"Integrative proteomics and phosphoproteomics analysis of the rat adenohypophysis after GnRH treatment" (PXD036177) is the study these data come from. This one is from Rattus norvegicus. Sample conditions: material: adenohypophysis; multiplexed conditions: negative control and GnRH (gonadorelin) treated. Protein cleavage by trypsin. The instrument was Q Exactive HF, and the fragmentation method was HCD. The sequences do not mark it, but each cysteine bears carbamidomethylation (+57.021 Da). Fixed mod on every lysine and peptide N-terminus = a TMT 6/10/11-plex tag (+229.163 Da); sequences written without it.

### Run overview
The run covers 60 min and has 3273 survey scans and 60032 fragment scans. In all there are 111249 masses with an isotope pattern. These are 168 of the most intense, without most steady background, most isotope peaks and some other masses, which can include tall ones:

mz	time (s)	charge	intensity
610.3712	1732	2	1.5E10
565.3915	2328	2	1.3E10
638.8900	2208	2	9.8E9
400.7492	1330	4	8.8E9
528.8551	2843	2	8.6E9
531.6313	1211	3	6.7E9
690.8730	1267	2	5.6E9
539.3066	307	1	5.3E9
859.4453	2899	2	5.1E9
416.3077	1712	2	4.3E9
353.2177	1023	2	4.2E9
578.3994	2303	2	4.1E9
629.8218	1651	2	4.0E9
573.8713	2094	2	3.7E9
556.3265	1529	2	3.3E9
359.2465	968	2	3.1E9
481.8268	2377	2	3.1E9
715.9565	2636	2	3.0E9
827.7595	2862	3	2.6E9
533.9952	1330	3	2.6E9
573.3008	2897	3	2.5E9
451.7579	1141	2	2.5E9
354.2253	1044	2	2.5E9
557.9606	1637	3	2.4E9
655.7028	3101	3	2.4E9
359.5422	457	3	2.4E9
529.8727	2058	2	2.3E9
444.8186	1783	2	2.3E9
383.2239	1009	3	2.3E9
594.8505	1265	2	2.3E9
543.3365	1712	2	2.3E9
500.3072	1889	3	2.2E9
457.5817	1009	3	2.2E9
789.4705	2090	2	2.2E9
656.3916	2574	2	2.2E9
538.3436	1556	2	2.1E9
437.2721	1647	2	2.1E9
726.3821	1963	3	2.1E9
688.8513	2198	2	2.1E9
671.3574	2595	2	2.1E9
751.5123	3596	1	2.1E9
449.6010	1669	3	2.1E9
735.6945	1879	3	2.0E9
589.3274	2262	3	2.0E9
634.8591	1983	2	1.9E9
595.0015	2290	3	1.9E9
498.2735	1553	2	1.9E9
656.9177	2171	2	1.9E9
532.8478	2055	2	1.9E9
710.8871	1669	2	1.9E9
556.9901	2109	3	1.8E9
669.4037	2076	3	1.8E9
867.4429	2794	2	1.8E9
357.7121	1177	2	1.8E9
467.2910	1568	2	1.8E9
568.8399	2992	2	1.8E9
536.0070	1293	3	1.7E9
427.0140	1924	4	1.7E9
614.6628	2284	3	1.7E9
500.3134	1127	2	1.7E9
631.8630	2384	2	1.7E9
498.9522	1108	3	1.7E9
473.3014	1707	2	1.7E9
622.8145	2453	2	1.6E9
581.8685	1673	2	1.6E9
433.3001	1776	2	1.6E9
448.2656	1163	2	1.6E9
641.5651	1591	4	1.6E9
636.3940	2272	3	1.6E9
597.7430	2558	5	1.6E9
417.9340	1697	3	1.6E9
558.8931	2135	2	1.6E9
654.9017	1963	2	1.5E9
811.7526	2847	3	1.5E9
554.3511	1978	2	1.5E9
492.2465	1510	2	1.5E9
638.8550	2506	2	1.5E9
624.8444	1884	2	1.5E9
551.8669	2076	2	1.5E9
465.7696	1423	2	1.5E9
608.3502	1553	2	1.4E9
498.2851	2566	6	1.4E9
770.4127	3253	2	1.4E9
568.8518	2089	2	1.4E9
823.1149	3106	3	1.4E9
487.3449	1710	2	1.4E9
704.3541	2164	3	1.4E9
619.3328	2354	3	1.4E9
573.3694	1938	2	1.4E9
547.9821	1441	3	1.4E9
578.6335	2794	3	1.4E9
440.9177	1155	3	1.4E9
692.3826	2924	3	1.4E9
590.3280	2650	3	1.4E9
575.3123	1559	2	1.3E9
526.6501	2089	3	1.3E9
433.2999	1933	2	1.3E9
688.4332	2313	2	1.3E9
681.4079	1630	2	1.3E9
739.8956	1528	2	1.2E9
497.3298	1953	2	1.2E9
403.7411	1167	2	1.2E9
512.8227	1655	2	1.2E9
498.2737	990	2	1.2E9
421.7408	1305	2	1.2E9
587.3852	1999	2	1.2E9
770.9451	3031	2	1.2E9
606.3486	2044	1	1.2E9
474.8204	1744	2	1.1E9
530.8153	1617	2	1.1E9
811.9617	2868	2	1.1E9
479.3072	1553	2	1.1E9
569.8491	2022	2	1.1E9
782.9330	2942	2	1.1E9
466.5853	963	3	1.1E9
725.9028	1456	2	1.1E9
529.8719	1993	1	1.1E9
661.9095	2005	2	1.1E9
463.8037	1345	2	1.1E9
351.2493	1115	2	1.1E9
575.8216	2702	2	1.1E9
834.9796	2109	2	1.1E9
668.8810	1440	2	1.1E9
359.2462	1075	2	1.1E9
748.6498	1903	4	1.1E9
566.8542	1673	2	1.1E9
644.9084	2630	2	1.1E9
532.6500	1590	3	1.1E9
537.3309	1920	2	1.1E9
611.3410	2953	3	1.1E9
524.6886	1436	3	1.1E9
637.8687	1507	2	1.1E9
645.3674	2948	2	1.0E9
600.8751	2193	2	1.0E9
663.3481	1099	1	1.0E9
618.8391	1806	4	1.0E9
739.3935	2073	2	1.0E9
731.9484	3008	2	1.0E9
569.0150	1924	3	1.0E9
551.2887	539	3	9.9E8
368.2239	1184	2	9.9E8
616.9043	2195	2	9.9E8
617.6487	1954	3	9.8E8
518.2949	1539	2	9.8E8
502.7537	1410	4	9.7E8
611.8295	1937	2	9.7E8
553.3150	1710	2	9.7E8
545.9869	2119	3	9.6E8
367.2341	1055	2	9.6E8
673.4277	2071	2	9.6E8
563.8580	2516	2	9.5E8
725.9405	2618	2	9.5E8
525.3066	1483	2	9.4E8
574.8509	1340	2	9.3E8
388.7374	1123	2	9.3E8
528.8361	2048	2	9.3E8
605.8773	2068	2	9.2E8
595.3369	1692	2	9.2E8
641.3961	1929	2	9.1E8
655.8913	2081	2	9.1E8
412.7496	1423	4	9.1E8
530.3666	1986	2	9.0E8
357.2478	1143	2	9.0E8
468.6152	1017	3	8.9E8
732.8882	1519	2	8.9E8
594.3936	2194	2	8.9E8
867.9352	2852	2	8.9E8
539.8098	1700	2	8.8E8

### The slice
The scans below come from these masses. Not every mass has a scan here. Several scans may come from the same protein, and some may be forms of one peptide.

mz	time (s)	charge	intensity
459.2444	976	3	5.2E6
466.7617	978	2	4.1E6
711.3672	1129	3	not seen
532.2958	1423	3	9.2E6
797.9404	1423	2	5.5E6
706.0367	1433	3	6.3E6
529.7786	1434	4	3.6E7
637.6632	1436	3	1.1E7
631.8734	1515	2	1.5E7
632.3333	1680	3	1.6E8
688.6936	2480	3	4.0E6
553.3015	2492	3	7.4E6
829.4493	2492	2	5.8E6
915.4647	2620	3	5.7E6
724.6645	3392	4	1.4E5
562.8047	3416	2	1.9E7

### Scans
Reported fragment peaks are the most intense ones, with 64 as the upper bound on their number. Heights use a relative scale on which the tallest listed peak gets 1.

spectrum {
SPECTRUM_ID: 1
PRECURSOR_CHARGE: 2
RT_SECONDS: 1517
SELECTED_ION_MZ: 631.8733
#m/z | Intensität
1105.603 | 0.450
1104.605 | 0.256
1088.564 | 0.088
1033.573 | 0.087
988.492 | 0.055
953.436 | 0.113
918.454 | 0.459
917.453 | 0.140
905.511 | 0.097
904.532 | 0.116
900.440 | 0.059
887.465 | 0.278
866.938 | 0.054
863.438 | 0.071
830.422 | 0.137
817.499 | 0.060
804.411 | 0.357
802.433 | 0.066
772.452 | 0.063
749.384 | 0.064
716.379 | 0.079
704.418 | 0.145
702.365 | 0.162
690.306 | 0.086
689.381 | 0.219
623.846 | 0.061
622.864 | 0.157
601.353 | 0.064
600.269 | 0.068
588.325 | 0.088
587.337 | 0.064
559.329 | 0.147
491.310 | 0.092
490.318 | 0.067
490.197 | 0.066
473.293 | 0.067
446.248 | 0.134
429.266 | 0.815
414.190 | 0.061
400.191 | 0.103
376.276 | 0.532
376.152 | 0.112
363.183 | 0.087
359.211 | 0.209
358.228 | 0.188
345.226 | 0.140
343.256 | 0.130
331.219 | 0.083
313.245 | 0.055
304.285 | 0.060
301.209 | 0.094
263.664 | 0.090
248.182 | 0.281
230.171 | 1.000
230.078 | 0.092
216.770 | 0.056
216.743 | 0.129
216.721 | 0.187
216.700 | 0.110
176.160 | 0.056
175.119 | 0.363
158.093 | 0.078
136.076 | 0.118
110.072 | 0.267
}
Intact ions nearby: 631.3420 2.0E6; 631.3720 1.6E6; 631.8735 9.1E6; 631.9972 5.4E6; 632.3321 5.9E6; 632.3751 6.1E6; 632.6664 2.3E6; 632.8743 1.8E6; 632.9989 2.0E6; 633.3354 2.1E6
Peak assignments:
y1: 376.28
y2: 491.31
y5: 704.42
y6: 817.50
y7: 904.53
b1: 359.21
b2: 446.25
b3: 559.33
b6: 772.45
b7: 887.47
y2-H2O: 473.29
a1: 331.22
precursor-H2O 2+: 622.86
cleaved tag: 230.17
Top hit: ESLGGVDK
ID confidence: 0.99
Close rivals: none in contention
Protein: Aftiphilin (Aftph, A0A8I5ZX25)

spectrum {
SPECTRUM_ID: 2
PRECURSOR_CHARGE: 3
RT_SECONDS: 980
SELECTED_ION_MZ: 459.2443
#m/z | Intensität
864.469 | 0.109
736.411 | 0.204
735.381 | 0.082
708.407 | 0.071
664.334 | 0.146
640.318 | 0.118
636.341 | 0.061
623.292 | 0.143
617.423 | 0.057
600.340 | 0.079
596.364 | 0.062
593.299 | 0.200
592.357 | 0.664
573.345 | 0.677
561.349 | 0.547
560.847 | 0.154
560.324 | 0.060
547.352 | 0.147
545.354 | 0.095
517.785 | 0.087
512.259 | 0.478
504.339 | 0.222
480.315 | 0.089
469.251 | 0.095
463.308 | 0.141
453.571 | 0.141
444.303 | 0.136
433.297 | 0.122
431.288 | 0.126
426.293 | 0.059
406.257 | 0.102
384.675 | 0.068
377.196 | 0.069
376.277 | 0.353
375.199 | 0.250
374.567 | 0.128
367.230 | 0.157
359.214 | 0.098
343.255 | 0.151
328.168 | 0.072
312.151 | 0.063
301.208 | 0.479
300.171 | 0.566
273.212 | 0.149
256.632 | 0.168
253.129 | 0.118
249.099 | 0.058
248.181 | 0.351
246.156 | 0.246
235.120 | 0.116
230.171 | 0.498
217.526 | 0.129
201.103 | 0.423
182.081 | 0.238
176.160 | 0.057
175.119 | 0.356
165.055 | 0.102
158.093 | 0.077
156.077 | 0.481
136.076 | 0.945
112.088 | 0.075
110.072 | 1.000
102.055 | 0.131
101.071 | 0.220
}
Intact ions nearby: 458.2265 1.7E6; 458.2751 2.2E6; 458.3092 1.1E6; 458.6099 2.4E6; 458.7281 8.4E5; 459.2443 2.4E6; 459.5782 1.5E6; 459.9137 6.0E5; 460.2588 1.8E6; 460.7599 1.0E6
Peak assignments:
y1: 175.12
y2: 246.16
y3: 375.20
y4: 512.26
y4 2+: 256.63
y5: 640.32
b1: 343.26
b2: 444.30
b3: 573.35
b4: 736.41
b5: 864.47
y1-NH3: 158.09
y5-NH3: 623.29
y5-NH3 2+: 312.15
b2-H2O: 426.29
a3: 545.35
precursor-NH3 3+: 453.57
Imm-Q: 101.07
Imm-E: 102.06
Imm-H: 110.07
Imm-R-NH3: 112.09
Imm-Y: 136.08
cleaved tag: 230.17
Top hit: ITEYQHEAR
ID confidence: 0.99
Close rivals: none in contention
Protein: Integrator complex subunit 13 (Ints13, A0A8I5ZWB2)

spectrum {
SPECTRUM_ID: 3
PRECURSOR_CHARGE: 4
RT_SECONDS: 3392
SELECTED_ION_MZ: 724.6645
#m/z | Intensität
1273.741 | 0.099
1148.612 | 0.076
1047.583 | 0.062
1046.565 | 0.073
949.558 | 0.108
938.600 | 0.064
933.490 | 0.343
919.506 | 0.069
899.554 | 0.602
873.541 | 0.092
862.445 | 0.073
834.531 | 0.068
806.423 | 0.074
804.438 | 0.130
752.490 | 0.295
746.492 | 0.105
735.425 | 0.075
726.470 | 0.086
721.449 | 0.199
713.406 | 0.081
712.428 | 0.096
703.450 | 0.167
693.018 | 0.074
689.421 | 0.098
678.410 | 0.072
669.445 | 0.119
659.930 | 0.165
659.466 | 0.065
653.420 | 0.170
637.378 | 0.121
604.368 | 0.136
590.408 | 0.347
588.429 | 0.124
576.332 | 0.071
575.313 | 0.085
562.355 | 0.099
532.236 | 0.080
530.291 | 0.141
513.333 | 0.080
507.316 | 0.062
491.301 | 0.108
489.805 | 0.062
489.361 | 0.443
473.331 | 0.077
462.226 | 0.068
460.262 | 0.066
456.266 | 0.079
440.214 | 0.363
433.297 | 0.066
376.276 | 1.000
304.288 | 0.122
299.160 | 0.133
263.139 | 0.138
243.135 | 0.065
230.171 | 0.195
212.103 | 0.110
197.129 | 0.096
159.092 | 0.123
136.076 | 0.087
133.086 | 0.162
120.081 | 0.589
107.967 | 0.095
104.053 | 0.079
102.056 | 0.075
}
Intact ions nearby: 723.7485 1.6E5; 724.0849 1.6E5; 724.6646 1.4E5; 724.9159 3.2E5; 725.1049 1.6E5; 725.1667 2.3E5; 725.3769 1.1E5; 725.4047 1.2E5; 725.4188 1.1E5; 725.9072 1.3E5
Peak assignments:
y1: 376.28
y2: 513.33
y4: 712.43
y6: 938.60
y10 2+: 659.93
b3: 576.33
b4: 689.42
b5: 804.44
b6: 933.49
b7: 1046.57
Imm-E: 102.06
Imm-F: 120.08
cleaved tag: 230.17
Top hit: QAFLDELESSDLPVALLLAQHK
ID confidence: 0.90
Close rivals: none in contention
Protein: CDK-activating kinase assembly factor MAT1 (Mnat1, A6HC54)

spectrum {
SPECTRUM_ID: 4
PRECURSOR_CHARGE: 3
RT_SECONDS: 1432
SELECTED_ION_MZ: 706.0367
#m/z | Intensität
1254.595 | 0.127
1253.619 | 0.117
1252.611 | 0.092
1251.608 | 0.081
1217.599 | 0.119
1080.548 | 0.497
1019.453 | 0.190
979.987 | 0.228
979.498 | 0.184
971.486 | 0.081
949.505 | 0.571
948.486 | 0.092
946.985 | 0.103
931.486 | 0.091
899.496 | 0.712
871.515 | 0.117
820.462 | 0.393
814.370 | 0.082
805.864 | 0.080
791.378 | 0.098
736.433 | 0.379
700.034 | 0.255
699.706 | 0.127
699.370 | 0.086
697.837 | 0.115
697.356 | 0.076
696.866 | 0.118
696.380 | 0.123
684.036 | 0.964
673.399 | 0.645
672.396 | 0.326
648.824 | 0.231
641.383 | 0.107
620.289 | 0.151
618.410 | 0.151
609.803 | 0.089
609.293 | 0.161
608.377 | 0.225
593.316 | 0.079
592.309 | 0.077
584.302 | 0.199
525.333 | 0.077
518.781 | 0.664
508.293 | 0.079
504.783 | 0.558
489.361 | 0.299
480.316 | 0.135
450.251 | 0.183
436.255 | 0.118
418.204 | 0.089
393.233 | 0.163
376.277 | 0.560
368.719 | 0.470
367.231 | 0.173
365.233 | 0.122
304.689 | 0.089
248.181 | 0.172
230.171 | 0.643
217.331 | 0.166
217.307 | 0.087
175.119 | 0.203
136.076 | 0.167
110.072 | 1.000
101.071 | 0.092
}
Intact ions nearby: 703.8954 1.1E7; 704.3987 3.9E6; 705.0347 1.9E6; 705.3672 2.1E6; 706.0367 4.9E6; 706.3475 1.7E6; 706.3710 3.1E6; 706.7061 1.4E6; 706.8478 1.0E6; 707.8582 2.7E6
Peak assignments:
y1: 376.28
y2: 489.36
y3: 618.41
y5: 820.46
y6: 949.51
y7: 1080.55
y8: 1217.60
b1: 367.23
b2: 480.32
b3: 608.38
b3 2+: 304.69
b4: 736.43
b4 2+: 368.72
b5: 899.50
b5 2+: 450.25
b6 2+: 518.78
b7 2+: 584.30
b8 2+: 648.82
b11 2+: 814.37
b11-NH3 2+: 805.86
precursor-H2O 3+: 700.03
Imm-Q: 101.07
Imm-H: 110.07
Imm-Y: 136.08
cleaved tag: 230.17
Top hit: HIQQYHMEDSEIK
ID confidence: 0.99
Close rivals: none in contention
Protein: Protein OS-9 (Os9, Q5RKH6)

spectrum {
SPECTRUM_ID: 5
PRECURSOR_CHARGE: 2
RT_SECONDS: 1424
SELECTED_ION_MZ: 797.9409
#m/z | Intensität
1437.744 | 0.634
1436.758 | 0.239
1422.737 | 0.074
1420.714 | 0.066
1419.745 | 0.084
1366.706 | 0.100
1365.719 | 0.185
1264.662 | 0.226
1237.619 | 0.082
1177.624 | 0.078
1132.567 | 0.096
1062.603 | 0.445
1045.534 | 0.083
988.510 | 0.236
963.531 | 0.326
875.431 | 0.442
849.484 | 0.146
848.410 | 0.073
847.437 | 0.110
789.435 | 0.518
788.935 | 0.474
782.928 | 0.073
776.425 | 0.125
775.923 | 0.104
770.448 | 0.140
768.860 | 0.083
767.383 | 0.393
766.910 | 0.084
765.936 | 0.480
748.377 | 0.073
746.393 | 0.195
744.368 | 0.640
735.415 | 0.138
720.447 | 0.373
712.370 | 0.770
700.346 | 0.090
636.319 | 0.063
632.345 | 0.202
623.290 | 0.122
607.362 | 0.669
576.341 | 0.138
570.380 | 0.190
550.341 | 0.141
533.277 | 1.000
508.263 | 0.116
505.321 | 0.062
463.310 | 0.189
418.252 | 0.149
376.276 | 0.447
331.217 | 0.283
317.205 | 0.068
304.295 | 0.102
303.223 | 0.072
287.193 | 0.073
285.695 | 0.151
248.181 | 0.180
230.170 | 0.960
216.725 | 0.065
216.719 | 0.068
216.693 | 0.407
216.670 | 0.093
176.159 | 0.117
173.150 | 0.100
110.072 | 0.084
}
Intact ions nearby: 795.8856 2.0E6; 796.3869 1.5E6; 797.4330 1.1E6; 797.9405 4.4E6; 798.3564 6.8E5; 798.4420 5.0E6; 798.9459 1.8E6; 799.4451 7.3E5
Peak assignments:
y1: 376.28
y2: 463.31
y3: 550.34
y4: 607.36
y5: 720.45
y6: 849.48
y7: 963.53
y8: 1062.60
y9: 1177.62
y10: 1264.66
b1: 331.22
b2: 418.25
b3: 533.28
b4: 632.35
b5: 746.39
b6: 875.43
b7: 988.51
b8: 1045.53
b9: 1132.57
a1: 303.22
a6: 847.44
precursor-H2O 2+: 788.94
precursor-NH3 2+: 789.44
cleaved tag: 230.17
Top hit: TSDVNEIGSSK
ID confidence: 0.99
Close rivals: none in contention
Protein: Aftiphilin (Aftph, A0A8I5ZX25)

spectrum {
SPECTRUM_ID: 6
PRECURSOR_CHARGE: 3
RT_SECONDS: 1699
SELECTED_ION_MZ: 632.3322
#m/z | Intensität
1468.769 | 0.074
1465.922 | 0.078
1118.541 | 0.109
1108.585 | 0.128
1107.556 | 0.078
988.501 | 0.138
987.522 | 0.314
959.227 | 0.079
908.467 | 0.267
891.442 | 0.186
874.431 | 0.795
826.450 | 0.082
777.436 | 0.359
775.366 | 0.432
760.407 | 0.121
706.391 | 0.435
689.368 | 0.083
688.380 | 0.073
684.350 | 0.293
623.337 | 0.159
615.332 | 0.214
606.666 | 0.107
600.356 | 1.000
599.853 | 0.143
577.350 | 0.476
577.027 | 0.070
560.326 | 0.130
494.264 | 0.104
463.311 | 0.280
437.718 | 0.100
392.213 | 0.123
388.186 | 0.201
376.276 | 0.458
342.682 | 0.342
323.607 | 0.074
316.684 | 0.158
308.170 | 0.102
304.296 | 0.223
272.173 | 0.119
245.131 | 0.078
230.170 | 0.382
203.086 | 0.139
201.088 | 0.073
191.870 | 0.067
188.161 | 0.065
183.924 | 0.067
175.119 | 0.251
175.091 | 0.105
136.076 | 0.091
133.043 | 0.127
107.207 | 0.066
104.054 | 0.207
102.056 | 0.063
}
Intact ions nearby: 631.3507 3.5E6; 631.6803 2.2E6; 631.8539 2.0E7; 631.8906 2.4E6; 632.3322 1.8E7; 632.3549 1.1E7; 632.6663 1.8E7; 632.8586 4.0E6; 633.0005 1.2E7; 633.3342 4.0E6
Peak assignments:
y1: 376.28
y2: 463.31
y3: 577.35
y4: 706.39
y5: 777.44
y6: 908.47
b3: 615.33
b4: 775.37
b5: 874.43
b6: 987.52
b7: 1118.54
y3-NH3: 560.33
y4-H2O: 688.38
y4-NH3: 689.37
y5-NH3: 760.41
y6-NH3: 891.44
MA-CO internal: 175.09
AE internal: 201.09
MA internal: 203.09
IM internal: 245.13
Imm-E: 102.06
Imm-M: 104.05
Imm-C(cam): 133.04
cleaved tag: 230.17
Top hit: EQQCVIMAENSK
ID confidence: 0.99
Close rivals: none in contention
Protein: Plasminogen (Plg, Q01177)

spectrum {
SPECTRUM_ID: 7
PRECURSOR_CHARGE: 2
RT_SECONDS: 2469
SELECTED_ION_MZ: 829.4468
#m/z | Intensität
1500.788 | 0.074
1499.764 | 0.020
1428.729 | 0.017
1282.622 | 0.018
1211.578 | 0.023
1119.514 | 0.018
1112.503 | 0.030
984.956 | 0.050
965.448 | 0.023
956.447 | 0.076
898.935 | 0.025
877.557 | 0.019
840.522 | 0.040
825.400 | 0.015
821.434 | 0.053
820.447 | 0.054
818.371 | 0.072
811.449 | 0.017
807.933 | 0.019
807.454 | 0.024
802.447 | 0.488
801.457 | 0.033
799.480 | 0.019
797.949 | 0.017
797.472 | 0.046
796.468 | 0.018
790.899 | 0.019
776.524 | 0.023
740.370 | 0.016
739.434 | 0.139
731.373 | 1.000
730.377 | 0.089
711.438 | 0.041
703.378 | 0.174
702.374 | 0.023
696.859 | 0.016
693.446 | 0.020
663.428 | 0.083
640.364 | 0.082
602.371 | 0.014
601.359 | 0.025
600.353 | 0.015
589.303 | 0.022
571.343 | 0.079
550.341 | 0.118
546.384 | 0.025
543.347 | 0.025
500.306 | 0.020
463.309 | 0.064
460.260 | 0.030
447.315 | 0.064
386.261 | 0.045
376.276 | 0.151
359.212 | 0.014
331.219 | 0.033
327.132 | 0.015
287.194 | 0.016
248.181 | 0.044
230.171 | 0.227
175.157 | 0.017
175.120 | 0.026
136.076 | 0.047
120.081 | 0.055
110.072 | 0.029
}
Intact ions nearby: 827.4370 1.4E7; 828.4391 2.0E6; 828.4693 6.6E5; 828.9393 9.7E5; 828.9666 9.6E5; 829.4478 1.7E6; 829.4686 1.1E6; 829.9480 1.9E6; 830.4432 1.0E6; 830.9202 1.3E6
Peak assignments:
y1: 376.28
y2: 447.32
y3: 546.38
y4: 693.45
y5: 840.52
b1: 331.22
b2: 460.26
b3: 589.30
b5: 818.37
b6: 965.45
b7: 1112.50
b8: 1211.58
b9: 1282.62
precursor-H2O 2+: 820.45
Imm-F: 120.08
cleaved tag: 230.17
Top hit: TEENDFFVAK
ID confidence: 0.99
Close rivals: none in contention
Protein: Aftiphilin (Aftph, A0A8I5ZX25)

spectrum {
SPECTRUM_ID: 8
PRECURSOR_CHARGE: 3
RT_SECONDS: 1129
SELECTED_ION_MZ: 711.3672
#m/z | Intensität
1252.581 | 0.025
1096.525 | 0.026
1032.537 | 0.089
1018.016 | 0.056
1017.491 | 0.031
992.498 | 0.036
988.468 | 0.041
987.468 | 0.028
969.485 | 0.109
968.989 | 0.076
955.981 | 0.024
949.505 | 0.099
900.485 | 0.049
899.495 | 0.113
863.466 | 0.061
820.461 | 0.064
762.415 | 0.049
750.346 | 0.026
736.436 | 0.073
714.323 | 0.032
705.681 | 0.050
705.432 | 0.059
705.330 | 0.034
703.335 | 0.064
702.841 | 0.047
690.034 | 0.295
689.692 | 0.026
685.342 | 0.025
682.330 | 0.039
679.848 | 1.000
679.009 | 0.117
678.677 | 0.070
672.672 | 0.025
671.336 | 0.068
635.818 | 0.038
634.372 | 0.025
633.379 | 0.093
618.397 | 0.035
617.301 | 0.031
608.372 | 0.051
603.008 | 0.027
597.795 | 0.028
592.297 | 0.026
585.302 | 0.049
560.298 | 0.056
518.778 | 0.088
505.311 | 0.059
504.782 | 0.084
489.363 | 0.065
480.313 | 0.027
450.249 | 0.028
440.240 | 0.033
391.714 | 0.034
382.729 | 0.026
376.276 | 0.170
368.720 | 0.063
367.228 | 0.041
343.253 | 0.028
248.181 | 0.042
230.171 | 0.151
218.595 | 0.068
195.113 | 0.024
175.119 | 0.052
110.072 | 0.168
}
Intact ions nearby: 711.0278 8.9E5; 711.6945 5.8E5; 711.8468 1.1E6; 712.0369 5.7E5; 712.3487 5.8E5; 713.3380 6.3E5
Relative to scan 4, this peptide measures about 15.99 Da heavier. Recurring here: that scan's b5, b5 2+, b6 2+, y1, y2, y3, y5 and y6. Moved by the same mass, divided by the ion's charge: that scan's b7 2+ to 592.30, y7 to 1096.53.
Peak assignments:
y1: 376.28
y2: 489.36
y3: 618.40
y4: 705.43
y5: 820.46
y6: 949.51
y7: 1096.53
y8 2+: 617.30
b1: 367.23
b2: 480.31
b3: 608.37
b4: 736.44
b4 2+: 368.72
b5: 899.50
b5 2+: 450.25
b6 2+: 518.78
b7 2+: 592.30
b9 2+: 714.32
y7-CH4SO: 1032.54
y8-CH4SO 2+: 585.30
b9-H2O 2+: 705.33
precursor-CH4SO 3+: 690.03
precursor-NH3 3+: 705.68
Imm-H: 110.07
cleaved tag: 230.17
Top hit: HIQQYHM[+15.9949]EDSEIK
ID confidence: 0.99
Close rivals: none in contention
Protein: Protein OS-9 (Os9, Q5RKH6)

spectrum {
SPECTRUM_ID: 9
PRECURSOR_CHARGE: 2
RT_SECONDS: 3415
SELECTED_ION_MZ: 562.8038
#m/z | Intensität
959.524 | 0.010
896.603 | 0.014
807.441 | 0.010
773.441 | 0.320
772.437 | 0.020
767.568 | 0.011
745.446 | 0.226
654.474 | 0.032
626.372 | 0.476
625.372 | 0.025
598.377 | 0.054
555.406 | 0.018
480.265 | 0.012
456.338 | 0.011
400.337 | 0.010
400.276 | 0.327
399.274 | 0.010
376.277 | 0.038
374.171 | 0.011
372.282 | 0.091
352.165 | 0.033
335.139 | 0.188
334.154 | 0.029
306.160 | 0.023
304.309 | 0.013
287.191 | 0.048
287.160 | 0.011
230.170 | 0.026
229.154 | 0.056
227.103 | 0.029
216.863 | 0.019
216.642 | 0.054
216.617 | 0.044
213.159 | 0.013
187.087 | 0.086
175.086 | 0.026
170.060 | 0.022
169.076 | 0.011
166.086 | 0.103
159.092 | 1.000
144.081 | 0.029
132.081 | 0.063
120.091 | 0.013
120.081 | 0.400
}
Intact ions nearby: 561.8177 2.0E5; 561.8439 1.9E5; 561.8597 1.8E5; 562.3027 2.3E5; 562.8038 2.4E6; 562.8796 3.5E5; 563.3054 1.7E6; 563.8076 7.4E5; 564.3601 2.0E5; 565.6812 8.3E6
Peak assignments:
y1: 166.09
y2: 352.17
b1: 287.19
b2: 400.28
b4: 626.37
b5: 773.44
b6: 959.52
y2-H2O: 334.15
a2: 372.28
a4: 598.38
a5: 745.45
PE internal: 227.10
PEF internal: 374.17
Imm-F: 120.08
Imm-W: 159.09
cleaved tag: 230.17
Top hit: GIPEFWF
ID confidence: 0.95
Close rivals: none in contention
Protein: Nucleosome assembly protein 1-like 4 (Nap1l4, Q5U2Z3)

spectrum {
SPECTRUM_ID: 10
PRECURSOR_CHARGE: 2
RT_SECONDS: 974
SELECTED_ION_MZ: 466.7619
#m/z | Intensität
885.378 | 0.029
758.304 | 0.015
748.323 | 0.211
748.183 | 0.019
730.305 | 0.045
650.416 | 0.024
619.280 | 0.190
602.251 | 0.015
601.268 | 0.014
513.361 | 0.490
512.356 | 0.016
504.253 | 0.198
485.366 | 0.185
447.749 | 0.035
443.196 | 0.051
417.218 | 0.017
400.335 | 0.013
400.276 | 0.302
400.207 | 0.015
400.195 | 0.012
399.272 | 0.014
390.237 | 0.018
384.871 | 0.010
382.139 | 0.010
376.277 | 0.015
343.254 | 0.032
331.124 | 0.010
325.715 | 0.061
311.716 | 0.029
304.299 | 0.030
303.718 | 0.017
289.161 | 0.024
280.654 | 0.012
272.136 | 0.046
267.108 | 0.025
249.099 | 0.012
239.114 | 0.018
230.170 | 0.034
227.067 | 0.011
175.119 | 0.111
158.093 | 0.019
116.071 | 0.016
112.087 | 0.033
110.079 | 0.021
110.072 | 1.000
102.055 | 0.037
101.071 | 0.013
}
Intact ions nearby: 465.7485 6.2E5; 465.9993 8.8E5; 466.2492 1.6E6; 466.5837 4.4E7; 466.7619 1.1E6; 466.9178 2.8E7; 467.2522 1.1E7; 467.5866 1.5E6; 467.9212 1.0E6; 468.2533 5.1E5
Peak assignments: -
Top hit: unknown
Part of the spectrum fits: LGIHEDSQNR/3 at m/z 466.58, with y1 175.12, y2 289.16, b2 400.28, y3 417.22, y4 504.25, b3 513.36, y5 619.28, b4 650.42, y6 748.32, y7 885.38

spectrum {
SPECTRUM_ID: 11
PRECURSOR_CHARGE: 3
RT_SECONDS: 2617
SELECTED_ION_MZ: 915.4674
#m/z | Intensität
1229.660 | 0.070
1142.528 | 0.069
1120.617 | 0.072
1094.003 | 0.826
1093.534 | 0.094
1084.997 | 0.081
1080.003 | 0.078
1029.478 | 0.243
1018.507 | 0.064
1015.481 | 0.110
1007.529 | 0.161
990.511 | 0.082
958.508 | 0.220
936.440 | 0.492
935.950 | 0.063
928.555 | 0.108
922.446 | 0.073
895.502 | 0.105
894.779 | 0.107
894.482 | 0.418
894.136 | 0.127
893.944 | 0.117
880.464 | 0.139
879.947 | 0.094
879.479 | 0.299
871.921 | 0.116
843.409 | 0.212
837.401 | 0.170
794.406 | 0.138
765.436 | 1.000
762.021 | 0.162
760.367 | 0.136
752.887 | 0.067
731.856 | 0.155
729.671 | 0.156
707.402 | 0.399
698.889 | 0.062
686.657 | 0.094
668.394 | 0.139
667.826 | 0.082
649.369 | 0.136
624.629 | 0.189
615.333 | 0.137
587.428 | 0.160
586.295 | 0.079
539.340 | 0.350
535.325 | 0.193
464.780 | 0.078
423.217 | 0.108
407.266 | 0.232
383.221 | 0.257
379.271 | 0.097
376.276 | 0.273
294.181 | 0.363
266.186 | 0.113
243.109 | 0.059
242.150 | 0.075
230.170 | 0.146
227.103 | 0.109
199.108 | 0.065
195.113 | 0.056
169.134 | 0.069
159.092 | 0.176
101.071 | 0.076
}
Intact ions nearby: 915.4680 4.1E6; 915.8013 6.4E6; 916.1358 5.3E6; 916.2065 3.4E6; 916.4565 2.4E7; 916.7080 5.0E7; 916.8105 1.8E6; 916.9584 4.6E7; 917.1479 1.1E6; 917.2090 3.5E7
Peak assignments:
y8: 958.51
b8 2+: 586.30
b9 2+: 667.83
b10 2+: 731.86
b11 2+: 760.37
b13 2+: 837.40
b14 2+: 893.94
precursor-CH4SO 3+: 894.14
Imm-Q: 101.07
cleaved tag: 230.17
Top hit: EREEETPAYQGPGIPELLSPM[+15.9949]R
ID confidence: 0.90
Close rivals: none in contention
Protein: Protein OS-9 (Os9, Q5RKH6)

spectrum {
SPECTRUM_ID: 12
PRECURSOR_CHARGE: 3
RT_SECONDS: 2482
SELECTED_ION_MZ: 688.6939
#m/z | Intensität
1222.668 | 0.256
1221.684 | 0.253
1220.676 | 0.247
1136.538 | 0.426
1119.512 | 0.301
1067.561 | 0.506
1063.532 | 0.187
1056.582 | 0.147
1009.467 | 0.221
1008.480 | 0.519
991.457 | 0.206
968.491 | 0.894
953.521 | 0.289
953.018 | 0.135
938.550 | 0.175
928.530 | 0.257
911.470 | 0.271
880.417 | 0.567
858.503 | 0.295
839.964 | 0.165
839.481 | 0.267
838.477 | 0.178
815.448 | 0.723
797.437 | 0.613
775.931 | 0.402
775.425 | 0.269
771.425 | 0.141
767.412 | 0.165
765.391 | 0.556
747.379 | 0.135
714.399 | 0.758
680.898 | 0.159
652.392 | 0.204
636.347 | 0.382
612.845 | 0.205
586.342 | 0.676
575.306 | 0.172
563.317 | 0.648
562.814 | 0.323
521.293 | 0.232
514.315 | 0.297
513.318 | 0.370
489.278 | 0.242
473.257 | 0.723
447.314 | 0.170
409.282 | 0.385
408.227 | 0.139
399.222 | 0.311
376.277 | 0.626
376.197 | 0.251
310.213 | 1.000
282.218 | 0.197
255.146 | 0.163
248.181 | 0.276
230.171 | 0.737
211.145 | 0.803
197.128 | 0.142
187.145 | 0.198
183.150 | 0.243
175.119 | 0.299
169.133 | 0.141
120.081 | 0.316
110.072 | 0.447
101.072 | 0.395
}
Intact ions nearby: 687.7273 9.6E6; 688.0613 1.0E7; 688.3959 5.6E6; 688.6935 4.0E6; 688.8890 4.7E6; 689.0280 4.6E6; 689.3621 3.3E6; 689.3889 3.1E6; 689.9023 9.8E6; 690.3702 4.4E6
Peak assignments:
y1: 175.12
y3: 376.20
y4: 489.28
y5: 636.35
y6: 765.39
y7: 880.42
y8: 1008.48
y9: 1136.54
b2: 473.26
b3: 586.34
b4: 714.40
b5: 815.45
b6: 928.53
b7: 1056.58
y6-H2O: 747.38
y8-NH3: 991.46
y9-NH3: 1119.51
b5-H2O: 797.44
Imm-Q: 101.07
Imm-F: 120.08
cleaved tag: 230.17
Top hit: QDLQTLQQDEFLNSR
ID confidence: 0.99
Close rivals: none in contention
Protein: Aftiphilin (Aftph, A0A8I5ZX25)

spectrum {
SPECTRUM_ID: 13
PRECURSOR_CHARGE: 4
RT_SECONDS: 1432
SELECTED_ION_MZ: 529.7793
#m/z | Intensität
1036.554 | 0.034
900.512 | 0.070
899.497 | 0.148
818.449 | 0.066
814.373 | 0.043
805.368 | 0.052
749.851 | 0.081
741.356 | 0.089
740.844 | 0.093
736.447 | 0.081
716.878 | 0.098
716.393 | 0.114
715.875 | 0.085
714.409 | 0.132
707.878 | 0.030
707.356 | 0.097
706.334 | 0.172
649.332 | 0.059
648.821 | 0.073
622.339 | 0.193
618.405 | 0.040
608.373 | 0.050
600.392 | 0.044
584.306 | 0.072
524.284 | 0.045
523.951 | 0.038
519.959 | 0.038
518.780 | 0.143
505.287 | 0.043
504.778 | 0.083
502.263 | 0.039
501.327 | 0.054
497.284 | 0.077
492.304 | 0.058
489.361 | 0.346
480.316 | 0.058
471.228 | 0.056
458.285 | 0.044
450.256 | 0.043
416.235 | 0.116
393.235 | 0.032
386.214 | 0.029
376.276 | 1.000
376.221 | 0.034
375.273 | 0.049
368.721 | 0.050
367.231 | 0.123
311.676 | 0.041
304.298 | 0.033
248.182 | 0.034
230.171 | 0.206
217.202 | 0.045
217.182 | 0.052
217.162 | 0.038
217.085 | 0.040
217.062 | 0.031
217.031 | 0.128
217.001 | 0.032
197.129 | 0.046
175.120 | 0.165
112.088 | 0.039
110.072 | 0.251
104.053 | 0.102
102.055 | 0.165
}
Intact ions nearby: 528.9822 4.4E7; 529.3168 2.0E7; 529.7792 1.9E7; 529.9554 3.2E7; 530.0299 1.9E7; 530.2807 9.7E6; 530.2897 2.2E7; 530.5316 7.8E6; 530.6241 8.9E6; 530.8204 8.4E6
The same neutral mass as scan 4, in a different charge state and at about the same time. Recurring here: scan 4's b5 2+, b6 2+, b7 2+, b8 2+, b11 2+, y1, y2 and y3.
Peak assignments:
y1: 376.28
y2: 489.36
y3: 618.41
b1: 367.23
b2: 480.32
b3: 608.37
b4 2+: 368.72
b5: 899.50
b5 2+: 450.26
b6: 1036.55
b6 2+: 518.78
b7 2+: 584.31
b8 2+: 648.82
b9 2+: 706.33
b9 3+: 471.23
b10 2+: 749.85
b11 2+: 814.37
y3-H2O: 600.39
b10-H2O 2+: 740.84
b11-H2O 2+: 805.37
Imm-E: 102.06
Imm-M: 104.05
Imm-H: 110.07
cleaved tag: 230.17
Top hit: HIQQYHMEDSEIK
ID confidence: 0.99
Close rivals: none in contention
Protein: Protein OS-9 (Os9, Q5RKH6)

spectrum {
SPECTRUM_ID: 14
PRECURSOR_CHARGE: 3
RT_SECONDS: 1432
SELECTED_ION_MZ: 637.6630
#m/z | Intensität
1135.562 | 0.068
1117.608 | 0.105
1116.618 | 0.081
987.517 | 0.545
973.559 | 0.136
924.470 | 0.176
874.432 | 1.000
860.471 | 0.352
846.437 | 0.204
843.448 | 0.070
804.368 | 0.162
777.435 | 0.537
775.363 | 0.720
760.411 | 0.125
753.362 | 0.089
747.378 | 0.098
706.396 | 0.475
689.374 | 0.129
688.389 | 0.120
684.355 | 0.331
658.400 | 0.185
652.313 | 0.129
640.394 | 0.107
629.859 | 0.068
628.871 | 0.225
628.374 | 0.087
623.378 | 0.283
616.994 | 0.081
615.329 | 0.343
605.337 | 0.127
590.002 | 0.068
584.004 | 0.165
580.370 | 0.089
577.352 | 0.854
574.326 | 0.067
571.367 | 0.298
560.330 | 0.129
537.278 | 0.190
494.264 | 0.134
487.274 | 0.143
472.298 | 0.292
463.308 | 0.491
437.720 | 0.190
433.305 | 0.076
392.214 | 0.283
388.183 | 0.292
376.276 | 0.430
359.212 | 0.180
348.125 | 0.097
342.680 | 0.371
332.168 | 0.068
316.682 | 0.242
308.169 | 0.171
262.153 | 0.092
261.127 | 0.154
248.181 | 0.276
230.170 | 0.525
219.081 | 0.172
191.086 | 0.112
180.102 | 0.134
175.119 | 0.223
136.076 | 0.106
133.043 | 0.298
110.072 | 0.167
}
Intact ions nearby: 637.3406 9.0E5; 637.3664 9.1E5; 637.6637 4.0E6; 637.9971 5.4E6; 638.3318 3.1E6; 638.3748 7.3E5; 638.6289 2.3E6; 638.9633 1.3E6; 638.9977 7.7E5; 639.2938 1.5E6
Against scan 6, the neutral mass is about 15.99 Da heavier. The peaks in common include that scan's b4, b5, b6, y1, y2, y3, y4 and y5. Shifted by that mass: that scan's y6 to 924.47.
Peak assignments:
y1: 376.28
y2: 463.31
y3: 577.35
y4: 706.40
y5: 777.44
y6: 924.47
b1: 359.21
b2: 487.27
b3: 615.33
b4: 775.36
b5: 874.43
b6: 987.52
y3-NH3: 560.33
y4-H2O: 688.39
y4-NH3: 689.37
y5-NH3: 760.41
y6-CH4SO: 860.47
y7-CH4SO: 973.56
a5: 846.44
M[+15.9949]A-CO internal: 191.09
M[+15.9949]A internal: 219.08
IM[+15.9949] internal: 261.13
M[+15.9949]AE internal: 348.13
Imm-C(cam): 133.04
cleaved tag: 230.17
Top hit: EQQCVIM[+15.9949]AENSK
ID confidence: 0.99
Close rivals: none in contention
Protein: Plasminogen (Plg, Q01177)

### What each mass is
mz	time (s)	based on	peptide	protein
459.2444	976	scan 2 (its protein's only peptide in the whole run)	ITEYQHEAR	Ints13 (rests on one peptide)
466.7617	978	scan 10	unknown	-
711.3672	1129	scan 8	HIQQYHM[+15.9949]EDSEIK	Os9
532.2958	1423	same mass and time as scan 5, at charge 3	TSDVNEIGSSK	Aftph
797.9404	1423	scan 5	TSDVNEIGSSK	Aftph
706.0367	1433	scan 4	HIQQYHMEDSEIK	Os9
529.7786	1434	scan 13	HIQQYHMEDSEIK	Os9
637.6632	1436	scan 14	EQQCVIM[+15.9949]AENSK	Plg
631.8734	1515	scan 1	ESLGGVDK	Aftph
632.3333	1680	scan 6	EQQCVIMAENSK	Plg
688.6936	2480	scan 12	QDLQTLQQDEFLNSR	Aftph
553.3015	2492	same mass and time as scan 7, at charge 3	TEENDFFVAK	Aftph
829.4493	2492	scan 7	TEENDFFVAK	Aftph
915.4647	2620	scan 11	EREEETPAYQGPGIPELLSPM[+15.9949]R	Os9
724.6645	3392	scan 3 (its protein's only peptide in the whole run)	QAFLDELESSDLPVALLLAQHK	Mnat1 (rests on one peptide)
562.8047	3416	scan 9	GIPEFWF	Nap1l4

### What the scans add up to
- Scans 1, 5, 7 and 12: 4 peptides of Aftiphilin (Aftph, A0A8I5ZX25). These scans cover residues 129-136, 316-330, 355-364 and 375-385 of its 962 residues.
- Scans 4, 8, 11 and 13: 2 peptides of Protein OS-9 (Os9, Q5RKH6). These scans cover residues 85-106 and 127-139 of its 666 residues.